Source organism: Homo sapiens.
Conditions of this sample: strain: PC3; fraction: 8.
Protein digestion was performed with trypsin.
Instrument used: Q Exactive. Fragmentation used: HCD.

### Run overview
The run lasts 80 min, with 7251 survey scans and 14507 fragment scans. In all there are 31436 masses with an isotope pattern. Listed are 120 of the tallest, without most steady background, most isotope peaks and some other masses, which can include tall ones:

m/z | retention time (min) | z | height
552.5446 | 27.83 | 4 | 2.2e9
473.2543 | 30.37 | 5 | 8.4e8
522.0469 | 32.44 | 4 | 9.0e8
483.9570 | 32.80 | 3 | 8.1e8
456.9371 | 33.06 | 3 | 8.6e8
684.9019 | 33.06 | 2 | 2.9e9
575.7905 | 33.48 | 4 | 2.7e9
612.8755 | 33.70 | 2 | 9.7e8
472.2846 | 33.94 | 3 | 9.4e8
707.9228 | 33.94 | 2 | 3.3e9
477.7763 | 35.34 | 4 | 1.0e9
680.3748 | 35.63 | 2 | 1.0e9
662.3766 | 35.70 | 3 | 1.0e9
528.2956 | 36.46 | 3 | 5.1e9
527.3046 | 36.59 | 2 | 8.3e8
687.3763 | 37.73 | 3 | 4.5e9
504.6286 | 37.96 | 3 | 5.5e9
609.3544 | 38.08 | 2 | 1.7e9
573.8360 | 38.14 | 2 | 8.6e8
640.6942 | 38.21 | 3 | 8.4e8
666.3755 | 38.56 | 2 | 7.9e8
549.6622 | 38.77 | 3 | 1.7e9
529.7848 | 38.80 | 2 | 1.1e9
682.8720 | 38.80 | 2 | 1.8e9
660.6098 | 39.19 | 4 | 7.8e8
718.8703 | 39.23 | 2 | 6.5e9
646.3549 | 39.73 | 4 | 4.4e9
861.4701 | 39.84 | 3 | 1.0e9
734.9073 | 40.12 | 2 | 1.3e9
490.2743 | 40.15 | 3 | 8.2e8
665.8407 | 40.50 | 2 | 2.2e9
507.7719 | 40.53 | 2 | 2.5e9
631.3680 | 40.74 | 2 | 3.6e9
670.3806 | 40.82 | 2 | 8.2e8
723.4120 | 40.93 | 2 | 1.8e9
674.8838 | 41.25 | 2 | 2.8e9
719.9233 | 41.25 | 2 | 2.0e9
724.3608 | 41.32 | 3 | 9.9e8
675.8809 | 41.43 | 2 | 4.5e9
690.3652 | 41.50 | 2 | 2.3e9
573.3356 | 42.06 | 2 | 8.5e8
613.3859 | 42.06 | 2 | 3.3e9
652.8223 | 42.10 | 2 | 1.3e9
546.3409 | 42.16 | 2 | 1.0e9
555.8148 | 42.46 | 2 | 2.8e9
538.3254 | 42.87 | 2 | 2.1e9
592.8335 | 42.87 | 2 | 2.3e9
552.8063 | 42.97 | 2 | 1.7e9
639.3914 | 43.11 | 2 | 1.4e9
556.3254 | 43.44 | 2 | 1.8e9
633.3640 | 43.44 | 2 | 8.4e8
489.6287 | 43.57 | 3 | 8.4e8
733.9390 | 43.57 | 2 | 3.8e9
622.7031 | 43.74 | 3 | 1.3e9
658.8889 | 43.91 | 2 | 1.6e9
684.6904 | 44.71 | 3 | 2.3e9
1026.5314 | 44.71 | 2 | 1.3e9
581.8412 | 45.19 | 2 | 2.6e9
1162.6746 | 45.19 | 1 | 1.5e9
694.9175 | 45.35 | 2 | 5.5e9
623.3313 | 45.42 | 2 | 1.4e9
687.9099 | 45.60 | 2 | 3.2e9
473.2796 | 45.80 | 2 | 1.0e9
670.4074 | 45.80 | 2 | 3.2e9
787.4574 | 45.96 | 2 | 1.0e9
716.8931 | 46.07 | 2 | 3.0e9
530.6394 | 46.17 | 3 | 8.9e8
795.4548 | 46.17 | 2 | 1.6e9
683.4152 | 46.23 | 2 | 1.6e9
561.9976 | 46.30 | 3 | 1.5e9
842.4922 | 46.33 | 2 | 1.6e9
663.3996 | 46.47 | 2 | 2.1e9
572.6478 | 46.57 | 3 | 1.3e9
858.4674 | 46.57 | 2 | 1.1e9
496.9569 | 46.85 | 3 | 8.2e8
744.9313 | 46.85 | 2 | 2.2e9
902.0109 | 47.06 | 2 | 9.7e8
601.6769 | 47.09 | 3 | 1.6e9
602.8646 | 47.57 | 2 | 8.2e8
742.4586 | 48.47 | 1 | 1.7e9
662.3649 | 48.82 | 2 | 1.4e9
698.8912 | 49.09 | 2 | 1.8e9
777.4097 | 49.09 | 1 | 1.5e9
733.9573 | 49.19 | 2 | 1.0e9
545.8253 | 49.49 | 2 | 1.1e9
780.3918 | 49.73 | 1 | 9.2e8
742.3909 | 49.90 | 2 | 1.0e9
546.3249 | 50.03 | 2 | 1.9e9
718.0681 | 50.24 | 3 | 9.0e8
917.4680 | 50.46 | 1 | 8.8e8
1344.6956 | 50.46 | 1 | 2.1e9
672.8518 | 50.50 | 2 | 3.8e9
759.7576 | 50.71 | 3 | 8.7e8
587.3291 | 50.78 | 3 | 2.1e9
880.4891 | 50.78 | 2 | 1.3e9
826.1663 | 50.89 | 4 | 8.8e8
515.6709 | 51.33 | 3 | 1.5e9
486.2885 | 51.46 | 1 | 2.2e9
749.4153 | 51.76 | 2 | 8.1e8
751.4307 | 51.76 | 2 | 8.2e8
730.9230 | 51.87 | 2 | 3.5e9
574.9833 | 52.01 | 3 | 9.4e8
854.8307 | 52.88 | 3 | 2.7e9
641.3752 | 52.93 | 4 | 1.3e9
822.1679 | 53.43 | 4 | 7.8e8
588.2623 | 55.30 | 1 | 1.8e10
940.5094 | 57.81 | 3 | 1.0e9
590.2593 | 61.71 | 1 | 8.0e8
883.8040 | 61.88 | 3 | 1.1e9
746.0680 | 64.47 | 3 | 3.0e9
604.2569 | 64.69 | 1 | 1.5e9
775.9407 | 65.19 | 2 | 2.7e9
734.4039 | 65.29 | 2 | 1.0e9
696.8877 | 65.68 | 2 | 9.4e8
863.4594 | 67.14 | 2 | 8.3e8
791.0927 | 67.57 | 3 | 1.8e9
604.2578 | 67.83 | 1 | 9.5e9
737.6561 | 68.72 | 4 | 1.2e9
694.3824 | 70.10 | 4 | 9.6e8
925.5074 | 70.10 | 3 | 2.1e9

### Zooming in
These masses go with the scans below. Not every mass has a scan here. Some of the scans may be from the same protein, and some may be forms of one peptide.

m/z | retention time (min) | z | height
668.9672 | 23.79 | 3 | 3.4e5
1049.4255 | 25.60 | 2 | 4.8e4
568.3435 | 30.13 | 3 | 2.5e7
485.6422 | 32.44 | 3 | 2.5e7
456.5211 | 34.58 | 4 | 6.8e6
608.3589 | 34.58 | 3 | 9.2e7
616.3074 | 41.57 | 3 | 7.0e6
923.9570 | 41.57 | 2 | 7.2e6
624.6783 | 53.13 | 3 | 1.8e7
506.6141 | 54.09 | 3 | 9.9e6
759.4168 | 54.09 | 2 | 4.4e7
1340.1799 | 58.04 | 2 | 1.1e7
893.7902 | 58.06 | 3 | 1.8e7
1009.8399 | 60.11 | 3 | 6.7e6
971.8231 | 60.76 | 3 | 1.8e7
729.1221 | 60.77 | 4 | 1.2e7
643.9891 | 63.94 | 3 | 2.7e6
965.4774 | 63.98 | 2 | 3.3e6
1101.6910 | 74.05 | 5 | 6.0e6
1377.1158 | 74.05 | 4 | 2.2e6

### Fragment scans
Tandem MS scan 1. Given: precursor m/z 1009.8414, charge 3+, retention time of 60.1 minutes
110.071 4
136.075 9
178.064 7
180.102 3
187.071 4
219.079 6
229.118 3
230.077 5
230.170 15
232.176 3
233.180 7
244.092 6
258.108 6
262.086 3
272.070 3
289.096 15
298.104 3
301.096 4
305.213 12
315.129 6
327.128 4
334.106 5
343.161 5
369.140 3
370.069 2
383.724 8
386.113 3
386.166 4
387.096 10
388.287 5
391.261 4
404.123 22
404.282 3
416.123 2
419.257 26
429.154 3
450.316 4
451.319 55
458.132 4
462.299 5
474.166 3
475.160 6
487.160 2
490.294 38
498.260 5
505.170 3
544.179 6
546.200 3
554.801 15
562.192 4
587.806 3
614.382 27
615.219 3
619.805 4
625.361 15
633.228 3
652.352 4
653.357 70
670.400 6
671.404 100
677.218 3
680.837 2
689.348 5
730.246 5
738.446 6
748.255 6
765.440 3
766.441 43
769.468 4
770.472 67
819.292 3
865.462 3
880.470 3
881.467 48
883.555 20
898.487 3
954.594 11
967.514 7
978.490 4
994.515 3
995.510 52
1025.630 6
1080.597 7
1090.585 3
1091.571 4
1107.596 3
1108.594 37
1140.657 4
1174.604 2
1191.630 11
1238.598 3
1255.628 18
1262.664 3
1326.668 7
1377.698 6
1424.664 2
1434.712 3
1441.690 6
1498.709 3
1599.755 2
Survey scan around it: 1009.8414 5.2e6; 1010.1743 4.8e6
Labelled peaks: 451.32 [y1] | 614.38 [y2] | 671.40 [y3] | 770.47 [y4] | 883.56 [y5] | 954.59 [y6] | 1025.63 [y7] | 1140.66 [y8] | 419.26 [b1] | 490.29 [b2] | 653.36 [b3] | 766.44 [b4] | 881.47 [b5] | 995.51 [b6] | 1108.59 [b7] | 1255.63 [b8] | 1326.67 [b9] | 1441.69 [b10] | 1498.71 [b11] | 1599.76 [b12] | 978.49 [b6-NH3] | 1090.59 [b7-H2O] | 1091.57 [b7-NH3] | 1191.63 [b8-CH4SO] | 1238.60 [b8-NH3] | 1262.66 [b9-CH4SO] | 1377.70 [b10-CH4SO] | 1424.66 [b10-NH3] | 1434.71 [b11-CH4SO] | 391.26 [a1] | 462.30 [a2] | 625.36 [a3] | 738.45 [a4] | 967.51 [a6] | 1080.60 [a7] | 187.07 [int(AD)] | 219.08 [int(M(ox)A)] | 229.12 [int(ID)] | 230.08 [int(DN)] | 244.09 [int(QD)] | 258.11 [int(DAA)] | 262.09 [int(TC(cam))] | 289.10 [int(C(cam)Q)] | 315.13 [int(QDA)] | 334.11 [int(M(ox)AD)] | 343.16 [int(IDN)] | 386.17 [int(QDAA)] | 404.12 [int(C(cam)QD)] | 475.16 [int(C(cam)QDA)] | 505.17 [int(TC(cam)QD)] | 136.08 [Imm-Y] | 305.21 [cleaved tag]
Likeliest peptide: (tmtpro)-NAYIDNLM(ox)ADGTC(cam)QDAAIVGYK(tmtpro) [0.99]
From: Profilin-1 (PFN1, P07737)

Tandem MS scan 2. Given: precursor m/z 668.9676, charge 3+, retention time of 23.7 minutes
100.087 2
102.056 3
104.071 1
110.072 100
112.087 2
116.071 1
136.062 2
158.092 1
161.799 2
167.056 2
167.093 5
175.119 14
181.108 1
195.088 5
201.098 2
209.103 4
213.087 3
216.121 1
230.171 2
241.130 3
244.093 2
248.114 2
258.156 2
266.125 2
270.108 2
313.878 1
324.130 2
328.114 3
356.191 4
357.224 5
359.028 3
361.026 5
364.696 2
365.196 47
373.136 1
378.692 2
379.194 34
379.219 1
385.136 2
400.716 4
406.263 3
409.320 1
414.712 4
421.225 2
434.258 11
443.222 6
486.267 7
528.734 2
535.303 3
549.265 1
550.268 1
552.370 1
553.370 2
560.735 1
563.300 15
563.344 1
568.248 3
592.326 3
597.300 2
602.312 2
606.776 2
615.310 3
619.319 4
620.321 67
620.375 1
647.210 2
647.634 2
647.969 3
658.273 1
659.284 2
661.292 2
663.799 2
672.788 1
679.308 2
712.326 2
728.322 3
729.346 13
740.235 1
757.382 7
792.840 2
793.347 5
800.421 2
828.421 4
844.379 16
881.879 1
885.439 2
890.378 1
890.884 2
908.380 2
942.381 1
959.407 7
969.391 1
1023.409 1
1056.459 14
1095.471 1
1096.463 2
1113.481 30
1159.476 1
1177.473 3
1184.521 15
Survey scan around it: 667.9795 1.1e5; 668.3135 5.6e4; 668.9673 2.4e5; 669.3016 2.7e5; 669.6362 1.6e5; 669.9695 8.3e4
Labelled peaks: 175.12 [y1] | 421.23 [y3] | 550.27 [y4] | 679.31 [y5] | 793.35 [y6] | 908.38 [y7] | 1023.41 [y8] | 560.74 [y9^2] | 1177.47 [y10] | 434.26 [b1] | 563.30 [b2] | 620.32 [b3] | 757.38 [b4] | 379.19 [b4^2] | 828.42 [b5] | 414.71 [b5^2] | 885.44 [b6] | 443.22 [b6^2] | 549.27 [b8^2] | 606.78 [b9^2] | 663.80 [b10^2] | 728.32 [b11^2] | 792.84 [b12^2] | 158.09 [y1-NH3] | 258.16 [y2-CH4SO] | 357.22 [y3-CH4SO] | 486.27 [y4-CH4SO] | 615.31 [y5-CH4SO] | 661.29 [y5-H2O] | 844.38 [y7-CH4SO] | 890.38 [y7-H2O] | 959.41 [y8-CH4SO] | 1056.46 [y9-CH4SO] | 528.73 [y9-CH4SO^2] | 1113.48 [y10-CH4SO] | 1159.48 [y10-H2O] | 1184.52 [y11-CH4SO] | 602.31 [b3-H2O] | 406.26 [a1] | 535.30 [a2] | 592.33 [a3] | 800.42 [a5] | 647.63 [prec-CH4SO^3] | 167.09 [int(GH-CO)] | 181.11 [int(HA-CO)] | 195.09 [int(GH)] | 209.10 [int(HA)] | 213.09 [int(PD)] | 244.09 [int(NE)] | 266.13 [int(GHA)] | 270.11 [int(GPD)] | 324.13 [int(EGH)] | 328.11 [int(PDD)] | 373.14 [int(NEE)] | 385.14 [int(GPDD)] | 102.06 [Imm-E] | 110.07 [Imm-H] | 112.09 [Imm-R-NH3] | 647.97 [prec-CH4SO^3 13C]
Likeliest peptide: (tmtpro)-EEGHAGPDDNEEVM(ox)R [0.99]
From: General transcription factor IIE subunit 1 (GTF2E1, P29083)

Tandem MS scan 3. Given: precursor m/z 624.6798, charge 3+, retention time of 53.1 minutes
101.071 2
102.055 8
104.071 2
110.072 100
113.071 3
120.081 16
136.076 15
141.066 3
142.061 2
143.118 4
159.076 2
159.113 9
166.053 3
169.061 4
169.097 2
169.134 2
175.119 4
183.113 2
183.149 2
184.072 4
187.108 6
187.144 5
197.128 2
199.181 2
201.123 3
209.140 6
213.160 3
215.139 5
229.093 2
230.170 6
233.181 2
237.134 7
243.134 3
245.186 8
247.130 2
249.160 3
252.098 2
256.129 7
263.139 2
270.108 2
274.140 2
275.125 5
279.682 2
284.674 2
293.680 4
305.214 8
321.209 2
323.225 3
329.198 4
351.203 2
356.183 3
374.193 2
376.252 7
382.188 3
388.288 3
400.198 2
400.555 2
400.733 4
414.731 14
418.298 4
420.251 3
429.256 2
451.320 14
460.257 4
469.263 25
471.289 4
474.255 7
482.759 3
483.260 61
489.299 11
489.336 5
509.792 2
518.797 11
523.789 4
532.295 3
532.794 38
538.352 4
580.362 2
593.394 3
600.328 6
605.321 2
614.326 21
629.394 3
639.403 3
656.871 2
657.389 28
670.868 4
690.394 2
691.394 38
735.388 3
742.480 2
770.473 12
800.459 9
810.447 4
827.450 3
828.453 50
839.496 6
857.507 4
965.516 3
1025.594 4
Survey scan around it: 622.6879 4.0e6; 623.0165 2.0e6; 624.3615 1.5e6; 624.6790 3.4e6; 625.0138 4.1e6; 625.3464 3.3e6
Labelled peaks: 245.19 [y2] | 532.30 [y5] | 376.25 [b1] | 489.34 [b2] | 691.39 [b4] | 828.45 [b5] | 414.73 [b5^2] | 965.52 [b6] | 483.26 [b6^2] | 532.79 [b7^2] | 614.33 [b8^2] | 670.87 [b9^2] | 735.39 [b10^2] | 810.45 [b5-H2O] | 474.26 [b6-H2O^2] | 523.79 [b7-H2O^2] | 605.32 [b8-H2O^2] | 800.46 [a5] | 141.07 [int(GT-H2O)] | 159.08 [int(GT)] | 183.11 [int(LS-H2O)] | 187.14 [int(TL-CO)] | 197.13 [int(TL-H2O)] | 201.12 [int(LS)] | 209.14 [int(HV-CO)] | 215.14 [int(TL)] | 237.13 [int(HV)] | 243.13 [int(LE)] | 247.13 [int(HH-CO)] | 263.14 [int(VY)] | 275.13 [int(HH)] | 374.19 [int(HHV)] | 400.20 [int(HVY)] | 102.06 [Imm-E] | 110.07 [Imm-H] | 136.08 [Imm-Y] | 305.21 [cleaved tag]
Likeliest peptide: (tmtpro)-ALSDHHVYLEGTLL [0.99]
From: Fructose-bisphosphate aldolase C (ALDOC, P09972)

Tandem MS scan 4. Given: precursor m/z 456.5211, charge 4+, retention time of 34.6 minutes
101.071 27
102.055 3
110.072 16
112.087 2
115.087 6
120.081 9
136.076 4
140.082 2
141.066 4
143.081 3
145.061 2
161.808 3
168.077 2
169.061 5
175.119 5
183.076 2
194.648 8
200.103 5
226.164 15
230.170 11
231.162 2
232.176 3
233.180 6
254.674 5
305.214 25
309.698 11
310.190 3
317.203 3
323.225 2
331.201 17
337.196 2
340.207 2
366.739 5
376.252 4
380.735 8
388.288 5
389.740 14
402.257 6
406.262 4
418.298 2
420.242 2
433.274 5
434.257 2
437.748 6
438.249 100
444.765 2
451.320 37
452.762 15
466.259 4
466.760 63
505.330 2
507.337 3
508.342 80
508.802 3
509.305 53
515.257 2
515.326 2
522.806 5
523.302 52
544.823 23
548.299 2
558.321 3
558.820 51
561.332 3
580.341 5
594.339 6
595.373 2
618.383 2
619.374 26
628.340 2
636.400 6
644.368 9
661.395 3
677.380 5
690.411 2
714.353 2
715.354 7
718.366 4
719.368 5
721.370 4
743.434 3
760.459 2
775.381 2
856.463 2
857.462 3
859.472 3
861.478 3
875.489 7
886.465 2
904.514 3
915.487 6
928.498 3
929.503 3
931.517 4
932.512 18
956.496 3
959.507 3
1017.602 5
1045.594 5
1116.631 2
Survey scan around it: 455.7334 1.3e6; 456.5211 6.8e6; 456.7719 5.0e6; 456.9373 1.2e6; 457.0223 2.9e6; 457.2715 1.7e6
Labelled peaks: 451.32 [y1] | 226.16 [y1^2] | 508.34 [y2] | 254.67 [y2^2] | 636.40 [y3] | 389.74 [y5^2] | 231.16 [b1^2] | 661.40 [b3] | 331.20 [b3^2] | 760.46 [b4] | 380.74 [b4^2] | 875.49 [b5] | 438.25 [b5^2] | 932.51 [b6] | 466.76 [b6^2] | 1045.59 [b7] | 523.30 [b7^2] | 1116.63 [b8] | 558.82 [b8^2] | 594.34 [b9^2] | 619.37 [y3-NH3] | 310.19 [y3-NH3^2] | 690.41 [y4-NH3] | 515.33 [b2-NH3] | 644.37 [b3-NH3] | 743.43 [b4-NH3] | 915.49 [b6-NH3] | 904.51 [a6] | 1017.60 [a7] | 115.09 [int(AA-CO)] | 143.08 [int(AA)] | 200.10 [int(AQ)] | 101.07 [Imm-Q] | 102.06 [Imm-E] | 112.09 [Imm-R-NH3] | 305.21 [cleaved tag]
Likeliest peptide: (tmtpro)-RAEVN(deam)GLAAQGK(tmtpro) [0.99]
From: Fructose-bisphosphate aldolase C (ALDOC, P09972)

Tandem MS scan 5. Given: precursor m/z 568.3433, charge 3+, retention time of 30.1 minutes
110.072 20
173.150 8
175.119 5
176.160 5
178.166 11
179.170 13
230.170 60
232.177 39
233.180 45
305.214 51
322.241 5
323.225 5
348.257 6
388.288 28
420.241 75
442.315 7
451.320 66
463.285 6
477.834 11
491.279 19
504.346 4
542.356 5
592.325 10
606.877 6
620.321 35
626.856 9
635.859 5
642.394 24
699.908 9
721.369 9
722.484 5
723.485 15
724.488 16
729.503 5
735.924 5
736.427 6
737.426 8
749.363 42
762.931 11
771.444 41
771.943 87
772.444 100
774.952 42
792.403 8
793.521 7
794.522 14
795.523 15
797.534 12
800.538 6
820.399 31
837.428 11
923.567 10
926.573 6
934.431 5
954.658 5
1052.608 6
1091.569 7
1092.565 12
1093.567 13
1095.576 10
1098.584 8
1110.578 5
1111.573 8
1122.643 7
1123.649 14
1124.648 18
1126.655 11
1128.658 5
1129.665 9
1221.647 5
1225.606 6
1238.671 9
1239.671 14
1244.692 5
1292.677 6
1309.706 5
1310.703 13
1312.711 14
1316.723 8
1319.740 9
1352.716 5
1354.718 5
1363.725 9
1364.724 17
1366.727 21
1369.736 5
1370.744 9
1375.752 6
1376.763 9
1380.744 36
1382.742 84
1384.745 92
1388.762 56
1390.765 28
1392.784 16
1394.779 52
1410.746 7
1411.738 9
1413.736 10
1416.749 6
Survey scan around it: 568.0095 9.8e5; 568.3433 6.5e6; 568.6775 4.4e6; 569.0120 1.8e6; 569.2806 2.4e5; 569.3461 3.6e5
Labelled peaks: 451.32 [y1] | 442.32 [y2^2] | 954.66 [y3] | 477.83 [y3^2] | 542.36 [y4^2] | 606.88 [y5^2] | 642.39 [y6^2] | 420.24 [b1] | 491.28 [b2] | 620.32 [b3] | 749.36 [b4] | 820.40 [b5] | 626.86 [b6^2] | 463.29 [a2] | 592.33 [a3] | 721.37 [a4] | 792.40 [a5] | 305.21 [cleaved tag]
Likeliest peptide: (tmtpro)-DAEEAK(tmtpro)K(tmtpro) [0.99]
From: Alpha-1-antiproteinase (SERPINA1, P34955, Bos taurus), a common contaminant

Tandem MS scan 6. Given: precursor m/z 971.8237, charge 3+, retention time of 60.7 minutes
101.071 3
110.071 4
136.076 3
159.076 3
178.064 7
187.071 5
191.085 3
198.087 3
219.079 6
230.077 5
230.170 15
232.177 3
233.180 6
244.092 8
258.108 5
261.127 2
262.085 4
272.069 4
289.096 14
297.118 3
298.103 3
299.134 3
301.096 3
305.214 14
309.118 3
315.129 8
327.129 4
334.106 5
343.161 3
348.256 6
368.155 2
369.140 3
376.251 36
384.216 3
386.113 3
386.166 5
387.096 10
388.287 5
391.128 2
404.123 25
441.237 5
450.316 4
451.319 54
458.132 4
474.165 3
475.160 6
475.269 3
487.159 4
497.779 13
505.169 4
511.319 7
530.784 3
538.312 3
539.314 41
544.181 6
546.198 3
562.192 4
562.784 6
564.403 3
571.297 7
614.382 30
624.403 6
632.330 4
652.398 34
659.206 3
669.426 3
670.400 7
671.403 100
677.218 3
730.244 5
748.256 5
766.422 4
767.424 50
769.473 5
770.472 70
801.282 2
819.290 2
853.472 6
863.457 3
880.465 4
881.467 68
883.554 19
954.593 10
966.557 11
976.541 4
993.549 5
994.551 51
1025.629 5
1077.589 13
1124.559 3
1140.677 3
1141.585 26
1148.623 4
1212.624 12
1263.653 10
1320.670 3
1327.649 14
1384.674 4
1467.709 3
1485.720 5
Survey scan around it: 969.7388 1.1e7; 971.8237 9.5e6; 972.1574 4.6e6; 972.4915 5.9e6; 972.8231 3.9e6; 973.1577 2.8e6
Against scan 1, the neutral mass is about 114.05 Da lighter. Shared peaks include that scan's y1, y2, y3, y4, y5, y6 and y7. Shifted by that mass: scan 1's b2 to 376.25 (b1 here), b3 to 539.31 (b2 here), b4 to 652.40 (b3 here), b5 to 767.42 (b4 here), b6 to 881.47 (b5 here).
Labelled peaks: 451.32 [y1] | 614.38 [y2] | 671.40 [y3] | 770.47 [y4] | 883.55 [y5] | 954.59 [y6] | 1025.63 [y7] | 376.25 [b1] | 539.31 [b2] | 652.40 [b3] | 767.42 [b4] | 881.47 [b5] | 994.55 [b6] | 1141.59 [b7] | 1212.62 [b8] | 1327.65 [b9] | 1384.67 [b10] | 1485.72 [b11] | 863.46 [b5-H2O] | 976.54 [b6-H2O] | 1077.59 [b7-CH4SO] | 1124.56 [b7-NH3] | 1148.62 [b8-CH4SO] | 1263.65 [b9-CH4SO] | 1320.67 [b10-CH4SO] | 1467.71 [b11-H2O] | 348.26 [a1] | 511.32 [a2] | 624.40 [a3] | 853.47 [a5] | 966.56 [a6] | 159.08 [int(GT)] | 187.07 [int(AD)] | 191.09 [int(M(ox)A-CO)] | 219.08 [int(M(ox)A)] | 230.08 [int(DN)] | 244.09 [int(QD)] | 258.11 [int(DAA)] | 261.13 [int(LM(ox))] | 262.09 [int(TC(cam))] | 289.10 [int(C(cam)Q)] | 315.13 [int(QDA)] | 334.11 [int(M(ox)AD)] | 343.16 [int(IDN)] | 386.17 [int(QDAA)] | 391.13 [int(M(ox)ADG)] | 404.12 [int(C(cam)QD)] | 475.16 [int(C(cam)QDA)] | 505.17 [int(TC(cam)QD)] | 101.07 [Imm-Q] | 136.08 [Imm-Y] | 305.21 [cleaved tag]
Likeliest peptide: (tmtpro)-AYIDNLM(ox)ADGTC(cam)QDAAIVGYK(tmtpro) [0.99]
From: Profilin-1 (PFN1, P07737)

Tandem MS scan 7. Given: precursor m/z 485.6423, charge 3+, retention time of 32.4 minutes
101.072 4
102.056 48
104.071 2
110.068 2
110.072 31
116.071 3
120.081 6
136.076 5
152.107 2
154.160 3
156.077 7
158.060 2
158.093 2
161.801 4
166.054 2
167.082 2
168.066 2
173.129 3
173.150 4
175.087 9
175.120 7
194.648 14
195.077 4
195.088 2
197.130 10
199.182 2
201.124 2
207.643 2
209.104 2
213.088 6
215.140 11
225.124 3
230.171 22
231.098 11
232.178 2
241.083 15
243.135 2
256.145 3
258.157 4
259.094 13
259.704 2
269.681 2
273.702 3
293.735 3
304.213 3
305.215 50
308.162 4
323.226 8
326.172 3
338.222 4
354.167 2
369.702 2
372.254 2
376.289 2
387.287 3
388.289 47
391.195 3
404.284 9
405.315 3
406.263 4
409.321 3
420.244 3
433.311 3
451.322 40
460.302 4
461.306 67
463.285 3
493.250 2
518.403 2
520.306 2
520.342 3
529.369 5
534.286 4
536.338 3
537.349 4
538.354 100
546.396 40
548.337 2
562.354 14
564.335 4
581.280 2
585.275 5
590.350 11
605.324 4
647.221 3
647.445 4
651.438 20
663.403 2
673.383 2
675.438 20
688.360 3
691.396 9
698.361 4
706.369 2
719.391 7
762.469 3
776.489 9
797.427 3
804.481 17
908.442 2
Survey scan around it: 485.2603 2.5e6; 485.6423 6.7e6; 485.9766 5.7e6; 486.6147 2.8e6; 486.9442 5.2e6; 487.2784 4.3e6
Labelled peaks: 451.32 [y1] | 538.35 [y2] | 269.68 [y2^2] | 651.44 [y3] | 546.40 [b2] | 273.70 [b2^2] | 675.44 [b3] | 338.22 [b3^2] | 804.48 [b4] | 433.31 [y1-H2O] | 520.34 [y2-H2O] | 762.47 [y4-H2O] | 529.37 [b2-NH3] | 405.32 [a1] | 518.40 [a2] | 647.45 [a3] | 776.49 [a4] | 102.06 [Imm-E] | 305.22 [cleaved tag]
Likeliest peptide: K(tmtpro)IEELSK(tmtpro) [0.25]; else K(tmtpro)LEELSK(tmtpro) [0.25]
From: Ubiquitin thioesterase OTUB2 (OTUB2, Q96DC9) (or a close relative), if the peptide is right

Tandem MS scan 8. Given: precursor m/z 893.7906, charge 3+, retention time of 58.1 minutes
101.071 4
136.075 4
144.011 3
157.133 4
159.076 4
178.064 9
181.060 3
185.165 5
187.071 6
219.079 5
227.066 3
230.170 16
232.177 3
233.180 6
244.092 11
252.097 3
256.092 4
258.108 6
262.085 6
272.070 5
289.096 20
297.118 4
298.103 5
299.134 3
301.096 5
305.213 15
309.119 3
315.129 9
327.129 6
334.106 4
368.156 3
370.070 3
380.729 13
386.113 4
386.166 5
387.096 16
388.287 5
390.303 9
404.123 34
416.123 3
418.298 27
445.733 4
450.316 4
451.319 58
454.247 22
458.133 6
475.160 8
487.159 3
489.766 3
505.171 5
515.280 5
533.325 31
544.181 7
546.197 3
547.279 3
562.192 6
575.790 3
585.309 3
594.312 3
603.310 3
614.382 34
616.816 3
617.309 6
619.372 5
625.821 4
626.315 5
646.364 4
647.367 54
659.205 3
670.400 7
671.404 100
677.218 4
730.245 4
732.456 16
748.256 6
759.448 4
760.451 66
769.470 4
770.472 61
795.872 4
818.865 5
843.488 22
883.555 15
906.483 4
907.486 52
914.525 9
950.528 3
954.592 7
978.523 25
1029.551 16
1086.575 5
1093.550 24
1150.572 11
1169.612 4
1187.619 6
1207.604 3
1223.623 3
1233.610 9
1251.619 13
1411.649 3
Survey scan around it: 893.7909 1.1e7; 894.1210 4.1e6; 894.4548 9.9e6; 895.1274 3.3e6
Relative to scan 6, this peptide measures about 234.10 Da lighter. Shared peaks include that scan's y1, y2, y3, y4, y5 and y6. Shifted by that mass: that scan's b3 to 418.30 (b1 here), b4 to 533.33 (b2 here), b5 to 647.37 (b3 here), b6 to 760.45 (b4 here), b7 to 907.49 (b5 here).
Labelled peaks: 451.32 [y1] | 614.38 [y2] | 671.40 [y3] | 770.47 [y4] | 883.56 [y5] | 954.59 [y6] | 418.30 [b1] | 533.33 [b2] | 647.37 [b3] | 760.45 [b4] | 907.49 [b5] | 978.52 [b6] | 1093.55 [b7] | 1150.57 [b8] | 1251.62 [b9] | 1411.65 [b10] | 843.49 [b5-CH4SO] | 914.53 [b6-CH4SO] | 1029.55 [b7-CH4SO] | 1086.58 [b8-CH4SO] | 1187.62 [b9-CH4SO] | 1233.61 [b9-H2O] | 390.30 [a1] | 619.37 [a3] | 732.46 [a4] | 950.53 [a6] | 1223.62 [a9] | 159.08 [int(GT)] | 187.07 [int(AD)] | 219.08 [int(M(ox)A)] | 244.09 [int(QD)] | 258.11 [int(DAA)] | 262.09 [int(TC(cam))] | 289.10 [int(C(cam)Q)] | 315.13 [int(QDA)] | 334.11 [int(M(ox)AD)] | 386.17 [int(QDAA)] | 404.12 [int(C(cam)QD)] | 475.16 [int(C(cam)QDA)] | 505.17 [int(TC(cam)QD)] | 101.07 [Imm-Q] | 136.08 [Imm-Y] | 305.21 [cleaved tag]
Likeliest peptide: (tmtpro)-IDNLM(ox)ADGTC(cam)QDAAIVGYK(tmtpro) [0.99]
From: Profilin-1 (PFN1, P07737)

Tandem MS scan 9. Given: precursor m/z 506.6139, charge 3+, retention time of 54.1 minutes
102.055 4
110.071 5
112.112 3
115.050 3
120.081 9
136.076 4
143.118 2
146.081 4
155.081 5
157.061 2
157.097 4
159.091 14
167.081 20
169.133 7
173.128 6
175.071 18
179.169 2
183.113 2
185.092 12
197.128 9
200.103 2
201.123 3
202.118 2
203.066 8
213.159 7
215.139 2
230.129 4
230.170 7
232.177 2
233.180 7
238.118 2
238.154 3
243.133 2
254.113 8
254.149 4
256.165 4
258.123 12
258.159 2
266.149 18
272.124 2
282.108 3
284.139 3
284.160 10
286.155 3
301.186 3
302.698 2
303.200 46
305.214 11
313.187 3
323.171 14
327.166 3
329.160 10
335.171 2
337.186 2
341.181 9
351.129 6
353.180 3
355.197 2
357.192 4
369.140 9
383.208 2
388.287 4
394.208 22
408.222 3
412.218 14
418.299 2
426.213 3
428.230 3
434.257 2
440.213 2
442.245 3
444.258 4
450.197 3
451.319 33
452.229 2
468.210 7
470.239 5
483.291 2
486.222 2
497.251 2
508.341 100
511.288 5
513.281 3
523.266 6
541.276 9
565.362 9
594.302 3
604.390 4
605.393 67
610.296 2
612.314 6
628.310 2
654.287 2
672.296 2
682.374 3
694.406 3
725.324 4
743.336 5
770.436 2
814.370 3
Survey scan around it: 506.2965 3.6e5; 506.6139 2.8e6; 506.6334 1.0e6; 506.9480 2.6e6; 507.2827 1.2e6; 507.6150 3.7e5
Labelled peaks: 451.32 [y1] | 508.34 [y2] | 605.39 [y3] | 303.20 [y3^2] | 203.07 [b2] | 486.22 [b5] | 672.30 [b6] | 743.34 [b7] | 814.37 [b8] | 282.11 [b3-H2O] | 369.14 [b4-H2O] | 468.21 [b5-H2O] | 654.29 [b6-H2O] | 725.32 [b7-H2O] | 175.07 [a2] | 272.12 [a3] | 155.08 [int(PG)] | 157.10 [int(SP-CO)] | 167.08 [int(SP-H2O)] | 169.13 [int(VP-CO)] | 185.09 [int(SP)] | 197.13 [int(VP)] | 230.13 [int(WA-CO)] | 254.15 [int(VPG)] | 258.12 [int(WA)] | 258.16 [int(VW-CO)] | 266.15 [int(PSV-H2O)] | 284.16 [int(PSV)] | 286.16 [int(VW)] | 329.16 [int(WAA)] | 357.19 [int(VWA)] | 428.23 [int(VWAA)] | 470.24 [int(PSVW)] | 541.28 [int(PSVWA)] | 612.31 [int(PSVWAA)] | 159.09 [Imm-W] | 305.21 [cleaved tag]
Likeliest peptide: DSPSVWAAVPGK(tmtpro) [0.99]
From: Profilin-1 (PFN1, P07737)

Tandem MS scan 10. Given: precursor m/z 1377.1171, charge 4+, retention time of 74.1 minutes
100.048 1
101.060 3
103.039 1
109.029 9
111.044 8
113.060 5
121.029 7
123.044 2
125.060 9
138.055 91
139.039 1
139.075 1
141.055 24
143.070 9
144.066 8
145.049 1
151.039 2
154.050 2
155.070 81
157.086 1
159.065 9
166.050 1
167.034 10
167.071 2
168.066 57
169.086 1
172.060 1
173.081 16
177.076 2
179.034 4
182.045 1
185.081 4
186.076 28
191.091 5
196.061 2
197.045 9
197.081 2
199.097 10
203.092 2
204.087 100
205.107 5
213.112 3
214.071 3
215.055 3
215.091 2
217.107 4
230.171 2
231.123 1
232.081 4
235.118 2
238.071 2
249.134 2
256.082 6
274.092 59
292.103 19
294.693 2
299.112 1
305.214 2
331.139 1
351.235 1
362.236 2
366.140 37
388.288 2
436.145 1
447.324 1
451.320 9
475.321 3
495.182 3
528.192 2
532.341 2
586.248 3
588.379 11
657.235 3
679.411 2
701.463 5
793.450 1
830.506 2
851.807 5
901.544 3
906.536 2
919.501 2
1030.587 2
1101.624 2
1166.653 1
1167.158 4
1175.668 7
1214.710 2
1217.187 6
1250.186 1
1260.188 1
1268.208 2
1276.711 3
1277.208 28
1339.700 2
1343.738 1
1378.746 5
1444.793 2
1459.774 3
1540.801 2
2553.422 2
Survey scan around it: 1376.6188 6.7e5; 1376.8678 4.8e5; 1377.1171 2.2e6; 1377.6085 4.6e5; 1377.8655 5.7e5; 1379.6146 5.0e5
Labelled peaks: 451.32 [y1] | 588.38 [y2] | 294.69 [y2^2] | 701.46 [y3] | 351.24 [y3^2] | 830.51 [y4] | 901.54 [y5] | 1030.59 [y6] | 1101.62 [y7] | 1214.71 [y8] | 1444.79 [y10] | 362.24 [b1] | 475.32 [b2] | 532.34 [b3] | 679.41 [b4] | 793.45 [b5] | 906.54 [b6] | 447.32 [a2] | 138.06 [oxonium HexNAc fragment] | 144.07 [oxonium HexNAc fragment] | 168.07 [oxonium HexNAc-2H2O] | 186.08 [oxonium HexNAc-H2O] | 204.09 [oxonium HexNAc] | 274.09 [oxonium NeuAc-H2O] | 292.10 [oxonium NeuAc] | 366.14 [oxonium HexHexNAc] | 528.19 [oxonium Hex2HexNAc] | 657.24 [oxonium HexHexNAcNeuAc] | 851.81 [Y1^3] | 919.50 [Y2^3] | 1175.67 [Y0^2] | 1277.21 [Y1^2] | 1378.75 [Y2^2] | 1459.77 [Y3^2] | 1540.80 [Y4^2] | 2553.42 [Y1] | 305.21 [cleaved tag]
Likeliest peptide: (tmtpro)-GLGFNLTELAEAEIHK(tmtpro) plus an N-glycan near 3155 Da; its composition is open [0.90]
From: Alpha-1-antiproteinase (SERPINA1, P34955, Bos taurus), a common contaminant

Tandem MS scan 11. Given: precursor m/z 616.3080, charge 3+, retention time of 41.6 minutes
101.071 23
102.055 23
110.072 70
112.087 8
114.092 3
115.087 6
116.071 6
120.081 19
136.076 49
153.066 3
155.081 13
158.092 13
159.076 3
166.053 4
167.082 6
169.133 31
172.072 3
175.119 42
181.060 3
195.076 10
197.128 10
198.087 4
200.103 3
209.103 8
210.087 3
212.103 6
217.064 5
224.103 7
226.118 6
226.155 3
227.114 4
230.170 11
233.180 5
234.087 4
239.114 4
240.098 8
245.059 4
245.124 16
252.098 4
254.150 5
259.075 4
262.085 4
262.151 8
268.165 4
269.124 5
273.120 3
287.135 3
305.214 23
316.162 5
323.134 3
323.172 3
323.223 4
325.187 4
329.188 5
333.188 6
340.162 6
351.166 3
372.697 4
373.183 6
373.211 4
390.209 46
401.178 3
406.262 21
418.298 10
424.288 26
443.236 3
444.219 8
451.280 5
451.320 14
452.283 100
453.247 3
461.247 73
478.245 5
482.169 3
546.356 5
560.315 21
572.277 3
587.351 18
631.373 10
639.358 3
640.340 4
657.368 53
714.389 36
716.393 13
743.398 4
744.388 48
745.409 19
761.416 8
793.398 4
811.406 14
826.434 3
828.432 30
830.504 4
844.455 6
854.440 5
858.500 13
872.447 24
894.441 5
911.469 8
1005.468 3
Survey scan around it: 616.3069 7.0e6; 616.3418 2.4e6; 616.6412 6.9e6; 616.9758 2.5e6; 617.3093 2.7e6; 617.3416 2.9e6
Labelled peaks: 175.12 [y1] | 262.15 [y2] | 333.19 [y3] | 390.21 [y4] | 461.25 [y5] | 560.32 [y6] | 657.37 [y7] | 329.19 [y7^2] | 714.39 [y8] | 828.43 [y9] | 452.28 [b1] | 744.39 [b3] | 872.45 [b4] | 158.09 [y1-NH3] | 245.12 [y2-NH3] | 316.16 [y3-NH3] | 373.18 [y4-NH3] | 443.24 [y5-H2O] | 444.22 [y5-NH3] | 639.36 [y7-H2O] | 640.34 [y7-NH3] | 811.41 [y9-NH3] | 911.47 [y10-CH4SO] | 854.44 [b4-H2O] | 424.29 [a1] | 587.35 [a2] | 716.39 [a3] | 844.46 [a4] | 155.08 [int(GP)] | 159.08 [int(AS)] | 169.13 [int(PV-CO)] | 172.07 [int(NG)] | 197.13 [int(PV)] | 200.10 [int(AGA)] | 254.15 [int(GPV)] | 262.09 [int(M(ox)N)] | 268.17 [int(PVA)] | 269.12 [int(NGP)] | 287.14 [int(AGAS)] | 325.19 [int(GPVA)] | 101.07 [Imm-Q] | 102.06 [Imm-E] | 112.09 [Imm-R-NH3] | 120.08 [Imm-F] | 136.08 [Imm-Y] | 305.21 [cleaved tag]
Likeliest peptide: (tmtpro)-FYEQM(ox)NGPVAGASR [0.99]
From: Elongation factor 1-delta (EEF1D, P29692)

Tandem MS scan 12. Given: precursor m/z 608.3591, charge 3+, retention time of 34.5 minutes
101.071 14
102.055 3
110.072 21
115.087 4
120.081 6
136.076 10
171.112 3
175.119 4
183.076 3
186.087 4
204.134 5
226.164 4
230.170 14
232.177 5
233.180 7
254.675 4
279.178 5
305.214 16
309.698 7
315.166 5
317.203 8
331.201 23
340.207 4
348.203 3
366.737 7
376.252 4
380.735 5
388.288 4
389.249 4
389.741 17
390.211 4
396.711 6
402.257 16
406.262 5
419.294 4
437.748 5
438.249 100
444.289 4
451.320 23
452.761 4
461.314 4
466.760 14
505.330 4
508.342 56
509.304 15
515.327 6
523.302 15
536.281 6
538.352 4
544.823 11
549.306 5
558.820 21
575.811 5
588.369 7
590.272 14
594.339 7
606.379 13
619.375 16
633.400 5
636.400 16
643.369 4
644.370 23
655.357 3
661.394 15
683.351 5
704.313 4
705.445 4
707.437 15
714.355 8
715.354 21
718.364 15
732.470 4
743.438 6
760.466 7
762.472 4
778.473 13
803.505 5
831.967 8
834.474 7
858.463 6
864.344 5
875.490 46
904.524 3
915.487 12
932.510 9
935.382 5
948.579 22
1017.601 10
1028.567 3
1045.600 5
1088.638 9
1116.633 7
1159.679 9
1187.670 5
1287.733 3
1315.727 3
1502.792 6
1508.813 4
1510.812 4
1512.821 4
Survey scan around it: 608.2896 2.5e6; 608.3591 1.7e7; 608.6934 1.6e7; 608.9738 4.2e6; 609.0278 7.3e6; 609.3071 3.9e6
The same neutral mass as scan 4, in a different charge state and at about the same time. The peaks in common include that scan's b8^2, b9^2, y1, y1^2, y2, y2^2, y3 and y5^2.
Labelled peaks: 451.32 [y1] | 226.16 [y1^2] | 508.34 [y2] | 254.68 [y2^2] | 636.40 [y3] | 707.44 [y4] | 778.47 [y5] | 389.74 [y5^2] | 948.58 [y7] | 461.31 [b1] | 661.39 [b3] | 331.20 [b3^2] | 760.47 [b4] | 380.74 [b4^2] | 875.49 [b5] | 438.25 [b5^2] | 932.51 [b6] | 466.76 [b6^2] | 1045.60 [b7] | 523.30 [b7^2] | 1116.63 [b8] | 558.82 [b8^2] | 1187.67 [b9] | 594.34 [b9^2] | 1315.73 [b10] | 619.38 [y3-NH3] | 515.33 [b2-NH3] | 644.37 [b3-NH3] | 743.44 [b4-NH3] | 858.46 [b5-NH3] | 915.49 [b6-NH3] | 1028.57 [b7-NH3] | 633.40 [a3] | 732.47 [a4] | 1017.60 [a7] | 1088.64 [a8] | 1159.68 [a9] | 1287.73 [a10] | 171.11 [int(GL)] | 186.09 [int(QG)] | 101.07 [Imm-Q] | 102.06 [Imm-E] | 305.21 [cleaved tag]
Likeliest peptide: (tmtpro)-RAEVN(deam)GLAAQGK(tmtpro) [0.99]
From: Fructose-bisphosphate aldolase C (ALDOC, P09972)

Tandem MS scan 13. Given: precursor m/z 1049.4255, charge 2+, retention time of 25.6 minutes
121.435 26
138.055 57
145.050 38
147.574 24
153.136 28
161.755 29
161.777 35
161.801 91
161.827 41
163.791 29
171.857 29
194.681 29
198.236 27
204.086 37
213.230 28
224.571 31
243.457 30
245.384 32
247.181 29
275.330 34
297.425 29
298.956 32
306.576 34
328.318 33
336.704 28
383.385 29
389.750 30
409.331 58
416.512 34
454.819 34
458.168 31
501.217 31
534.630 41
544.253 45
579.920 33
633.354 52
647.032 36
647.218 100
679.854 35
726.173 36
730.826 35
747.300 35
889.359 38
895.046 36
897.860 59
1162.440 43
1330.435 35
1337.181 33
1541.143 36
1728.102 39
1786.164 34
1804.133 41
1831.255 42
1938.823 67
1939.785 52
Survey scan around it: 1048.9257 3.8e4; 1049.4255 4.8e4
Labelled peaks: nothing assigned
Likeliest peptide: no peptide assigned

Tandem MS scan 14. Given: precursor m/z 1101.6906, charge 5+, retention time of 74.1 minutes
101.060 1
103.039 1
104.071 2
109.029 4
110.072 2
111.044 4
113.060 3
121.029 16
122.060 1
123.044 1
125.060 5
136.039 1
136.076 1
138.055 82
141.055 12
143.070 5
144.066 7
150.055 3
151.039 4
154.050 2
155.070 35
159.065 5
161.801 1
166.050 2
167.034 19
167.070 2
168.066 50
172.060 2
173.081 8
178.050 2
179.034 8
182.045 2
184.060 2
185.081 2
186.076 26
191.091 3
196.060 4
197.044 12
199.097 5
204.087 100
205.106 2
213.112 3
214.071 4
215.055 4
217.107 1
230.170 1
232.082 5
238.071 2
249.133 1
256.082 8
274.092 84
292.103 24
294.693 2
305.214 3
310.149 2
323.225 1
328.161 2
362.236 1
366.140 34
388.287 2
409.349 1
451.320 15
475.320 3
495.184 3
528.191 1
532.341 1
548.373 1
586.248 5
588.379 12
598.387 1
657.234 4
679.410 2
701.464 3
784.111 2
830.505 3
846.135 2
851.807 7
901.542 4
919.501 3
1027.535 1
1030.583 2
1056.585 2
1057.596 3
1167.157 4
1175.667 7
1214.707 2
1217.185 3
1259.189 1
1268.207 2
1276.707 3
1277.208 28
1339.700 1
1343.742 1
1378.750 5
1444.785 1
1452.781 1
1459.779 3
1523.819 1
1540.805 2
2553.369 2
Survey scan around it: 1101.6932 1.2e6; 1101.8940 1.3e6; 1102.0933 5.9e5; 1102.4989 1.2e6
Labelled peaks: 451.32 [y1] | 588.38 [y2] | 294.69 [y2^2] | 701.46 [y3] | 830.51 [y4] | 901.54 [y5] | 1030.58 [y6] | 1214.71 [y8] | 1343.74 [y9] | 1444.79 [y10] | 362.24 [b1] | 475.32 [b2] | 532.34 [b3] | 679.41 [b4] | 138.06 [oxonium HexNAc fragment] | 144.07 [oxonium HexNAc fragment] | 168.07 [oxonium HexNAc-2H2O] | 186.08 [oxonium HexNAc-H2O] | 204.09 [oxonium HexNAc] | 274.09 [oxonium NeuAc-H2O] | 292.10 [oxonium NeuAc] | 366.14 [oxonium HexHexNAc] | 528.19 [oxonium Hex2HexNAc] | 657.23 [oxonium HexHexNAcNeuAc] | 784.11 [Y0^3] | 851.81 [Y1^3] | 919.50 [Y2^3] | 1027.54 [Y4^3] | 1175.67 [Y0^2] | 1277.21 [Y1^2] | 1378.75 [Y2^2] | 1459.78 [Y3^2] | 1540.81 [Y4^2] | 110.07 [Imm-H] | 305.21 [cleaved tag]
Likeliest peptide: (tmtpro)-GLGFN(HexNAc5Hex6NeuAc4)LTELAEAEIHK(tmtpro) picked at isotope +2 [0.90]
From: Alpha-1-antiproteinase (SERPINA1, P34955, Bos taurus), a common contaminant

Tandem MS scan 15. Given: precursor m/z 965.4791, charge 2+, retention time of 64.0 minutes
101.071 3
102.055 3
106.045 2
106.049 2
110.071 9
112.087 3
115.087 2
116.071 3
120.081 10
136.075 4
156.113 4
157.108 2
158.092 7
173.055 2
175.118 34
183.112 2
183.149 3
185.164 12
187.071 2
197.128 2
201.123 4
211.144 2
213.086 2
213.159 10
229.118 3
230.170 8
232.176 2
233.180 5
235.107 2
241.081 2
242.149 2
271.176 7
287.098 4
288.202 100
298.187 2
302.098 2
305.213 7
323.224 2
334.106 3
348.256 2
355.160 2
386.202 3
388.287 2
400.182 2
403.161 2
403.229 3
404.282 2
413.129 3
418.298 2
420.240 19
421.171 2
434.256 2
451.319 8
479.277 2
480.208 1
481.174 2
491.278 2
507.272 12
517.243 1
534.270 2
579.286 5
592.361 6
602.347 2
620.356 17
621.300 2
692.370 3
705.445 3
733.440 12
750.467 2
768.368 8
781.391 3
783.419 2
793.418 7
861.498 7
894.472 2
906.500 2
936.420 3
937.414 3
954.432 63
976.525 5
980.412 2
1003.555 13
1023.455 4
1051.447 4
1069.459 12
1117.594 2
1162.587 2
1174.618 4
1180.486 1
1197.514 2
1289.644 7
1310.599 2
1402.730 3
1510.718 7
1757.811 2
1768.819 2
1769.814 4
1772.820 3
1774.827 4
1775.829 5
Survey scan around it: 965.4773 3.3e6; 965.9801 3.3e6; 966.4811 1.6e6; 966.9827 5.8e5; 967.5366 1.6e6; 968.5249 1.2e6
Labelled peaks: 175.12 [y1] | 288.20 [y2] | 403.23 [y3] | 534.27 [y4] | 621.30 [y5] | 768.37 [y6] | 954.43 [y8] | 1069.46 [y9] | 1197.51 [y10] | 1310.60 [y11] | 1510.72 [y13] | 420.24 [b1] | 507.27 [b2] | 620.36 [b3] | 733.44 [b4] | 861.50 [b5] | 976.53 [b6] | 1162.59 [b8] | 157.11 [y1-H2O] | 158.09 [y1-NH3] | 271.18 [y2-NH3] | 386.20 [y3-NH3] | 517.24 [y4-NH3] | 936.42 [y8-H2O] | 937.41 [y8-NH3] | 1051.45 [y9-H2O] | 1180.49 [y10-NH3] | 602.35 [b3-H2O] | 479.28 [a2] | 592.36 [a3] | 705.45 [a4] | 173.06 [int(DG)] | 183.11 [int(SL-H2O)] | 187.07 [int(GE)] | 201.12 [int(SL)] | 229.12 [int(DL)] | 235.11 [int(FS)] | 242.15 [int(LQ)] | 302.10 [int(DGE)] | 334.11 [int(SMD)] | 421.17 [int(GEFS)] | 481.17 [int(FSMD)] | 101.07 [Imm-Q] | 102.06 [Imm-E] | 112.09 [Imm-R-NH3] | 120.08 [Imm-F] | 305.21 [cleaved tag]
Likeliest peptide: (tmtpro)-DSLLQDGEFSMDLR [0.99]
From: Profilin-1 (PFN1, P07737)

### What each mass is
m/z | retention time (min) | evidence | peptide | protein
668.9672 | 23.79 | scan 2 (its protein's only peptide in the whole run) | (tmtpro)-EEGHAGPDDNEEVM(ox)R | GTF2E1 (rests on one peptide)
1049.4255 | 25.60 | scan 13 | not assigned | -
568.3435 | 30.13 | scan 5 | (tmtpro)-DAEEAK(tmtpro)K(tmtpro) | SERPINA1 of Bos taurus, a contaminant
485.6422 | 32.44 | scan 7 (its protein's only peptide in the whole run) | K(tmtpro)IEELSK(tmtpro) (only a guess) | OTUB2 (or a close relative), if the peptide is right (rests on one peptide)
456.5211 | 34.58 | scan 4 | (tmtpro)-RAEVN(deam)GLAAQGK(tmtpro) | ALDOC
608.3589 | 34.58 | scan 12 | (tmtpro)-RAEVN(deam)GLAAQGK(tmtpro) | ALDOC
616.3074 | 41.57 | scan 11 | (tmtpro)-FYEQM(ox)NGPVAGASR | EEF1D
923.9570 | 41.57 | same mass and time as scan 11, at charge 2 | (tmtpro)-FYEQM(ox)NGPVAGASR | EEF1D
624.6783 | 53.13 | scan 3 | (tmtpro)-ALSDHHVYLEGTLL | ALDOC
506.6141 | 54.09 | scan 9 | DSPSVWAAVPGK(tmtpro) | PFN1
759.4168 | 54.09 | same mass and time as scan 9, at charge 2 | DSPSVWAAVPGK(tmtpro) | PFN1
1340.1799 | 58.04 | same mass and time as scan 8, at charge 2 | (tmtpro)-IDNLM(ox)ADGTC(cam)QDAAIVGYK(tmtpro) | PFN1
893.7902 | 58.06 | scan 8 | (tmtpro)-IDNLM(ox)ADGTC(cam)QDAAIVGYK(tmtpro) | PFN1
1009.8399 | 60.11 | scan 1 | (tmtpro)-NAYIDNLM(ox)ADGTC(cam)QDAAIVGYK(tmtpro) | PFN1
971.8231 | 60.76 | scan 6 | (tmtpro)-AYIDNLM(ox)ADGTC(cam)QDAAIVGYK(tmtpro) | PFN1
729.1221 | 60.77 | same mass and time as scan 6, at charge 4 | (tmtpro)-AYIDNLM(ox)ADGTC(cam)QDAAIVGYK(tmtpro) | PFN1
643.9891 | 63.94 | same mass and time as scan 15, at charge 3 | (tmtpro)-DSLLQDGEFSMDLR | PFN1
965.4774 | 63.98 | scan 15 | (tmtpro)-DSLLQDGEFSMDLR | PFN1
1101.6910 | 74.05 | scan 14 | (tmtpro)-GLGFN(HexNAc5Hex6NeuAc4)LTELAEAEIHK(tmtpro) picked at isotope +2 | SERPINA1 of Bos taurus, a contaminant
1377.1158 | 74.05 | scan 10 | (tmtpro)-GLGFNLTELAEAEIHK(tmtpro) with an N-glycan of about 3155 Da, composition not settled | SERPINA1 of Bos taurus, a contaminant

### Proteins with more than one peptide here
- Scans 1, 6, 8, 9 and 15: 5 peptides of Profilin-1 (PFN1, P07737). These scans cover residues 5-38 and 76-89 of its 140 residues.
- Scans 3, 4 and 12: 2 peptides of Fructose-bisphosphate aldolase C (ALDOC, P09972). These scans cover residues 216-229 and 331-342 of its 364 residues.
- Scans 5, 10 and 14: 2 peptides of Alpha-1-antiproteinase (SERPINA1, P34955, Bos taurus), a common contaminant. These scans cover residues 101-116 and 171-177 of its 416 residues.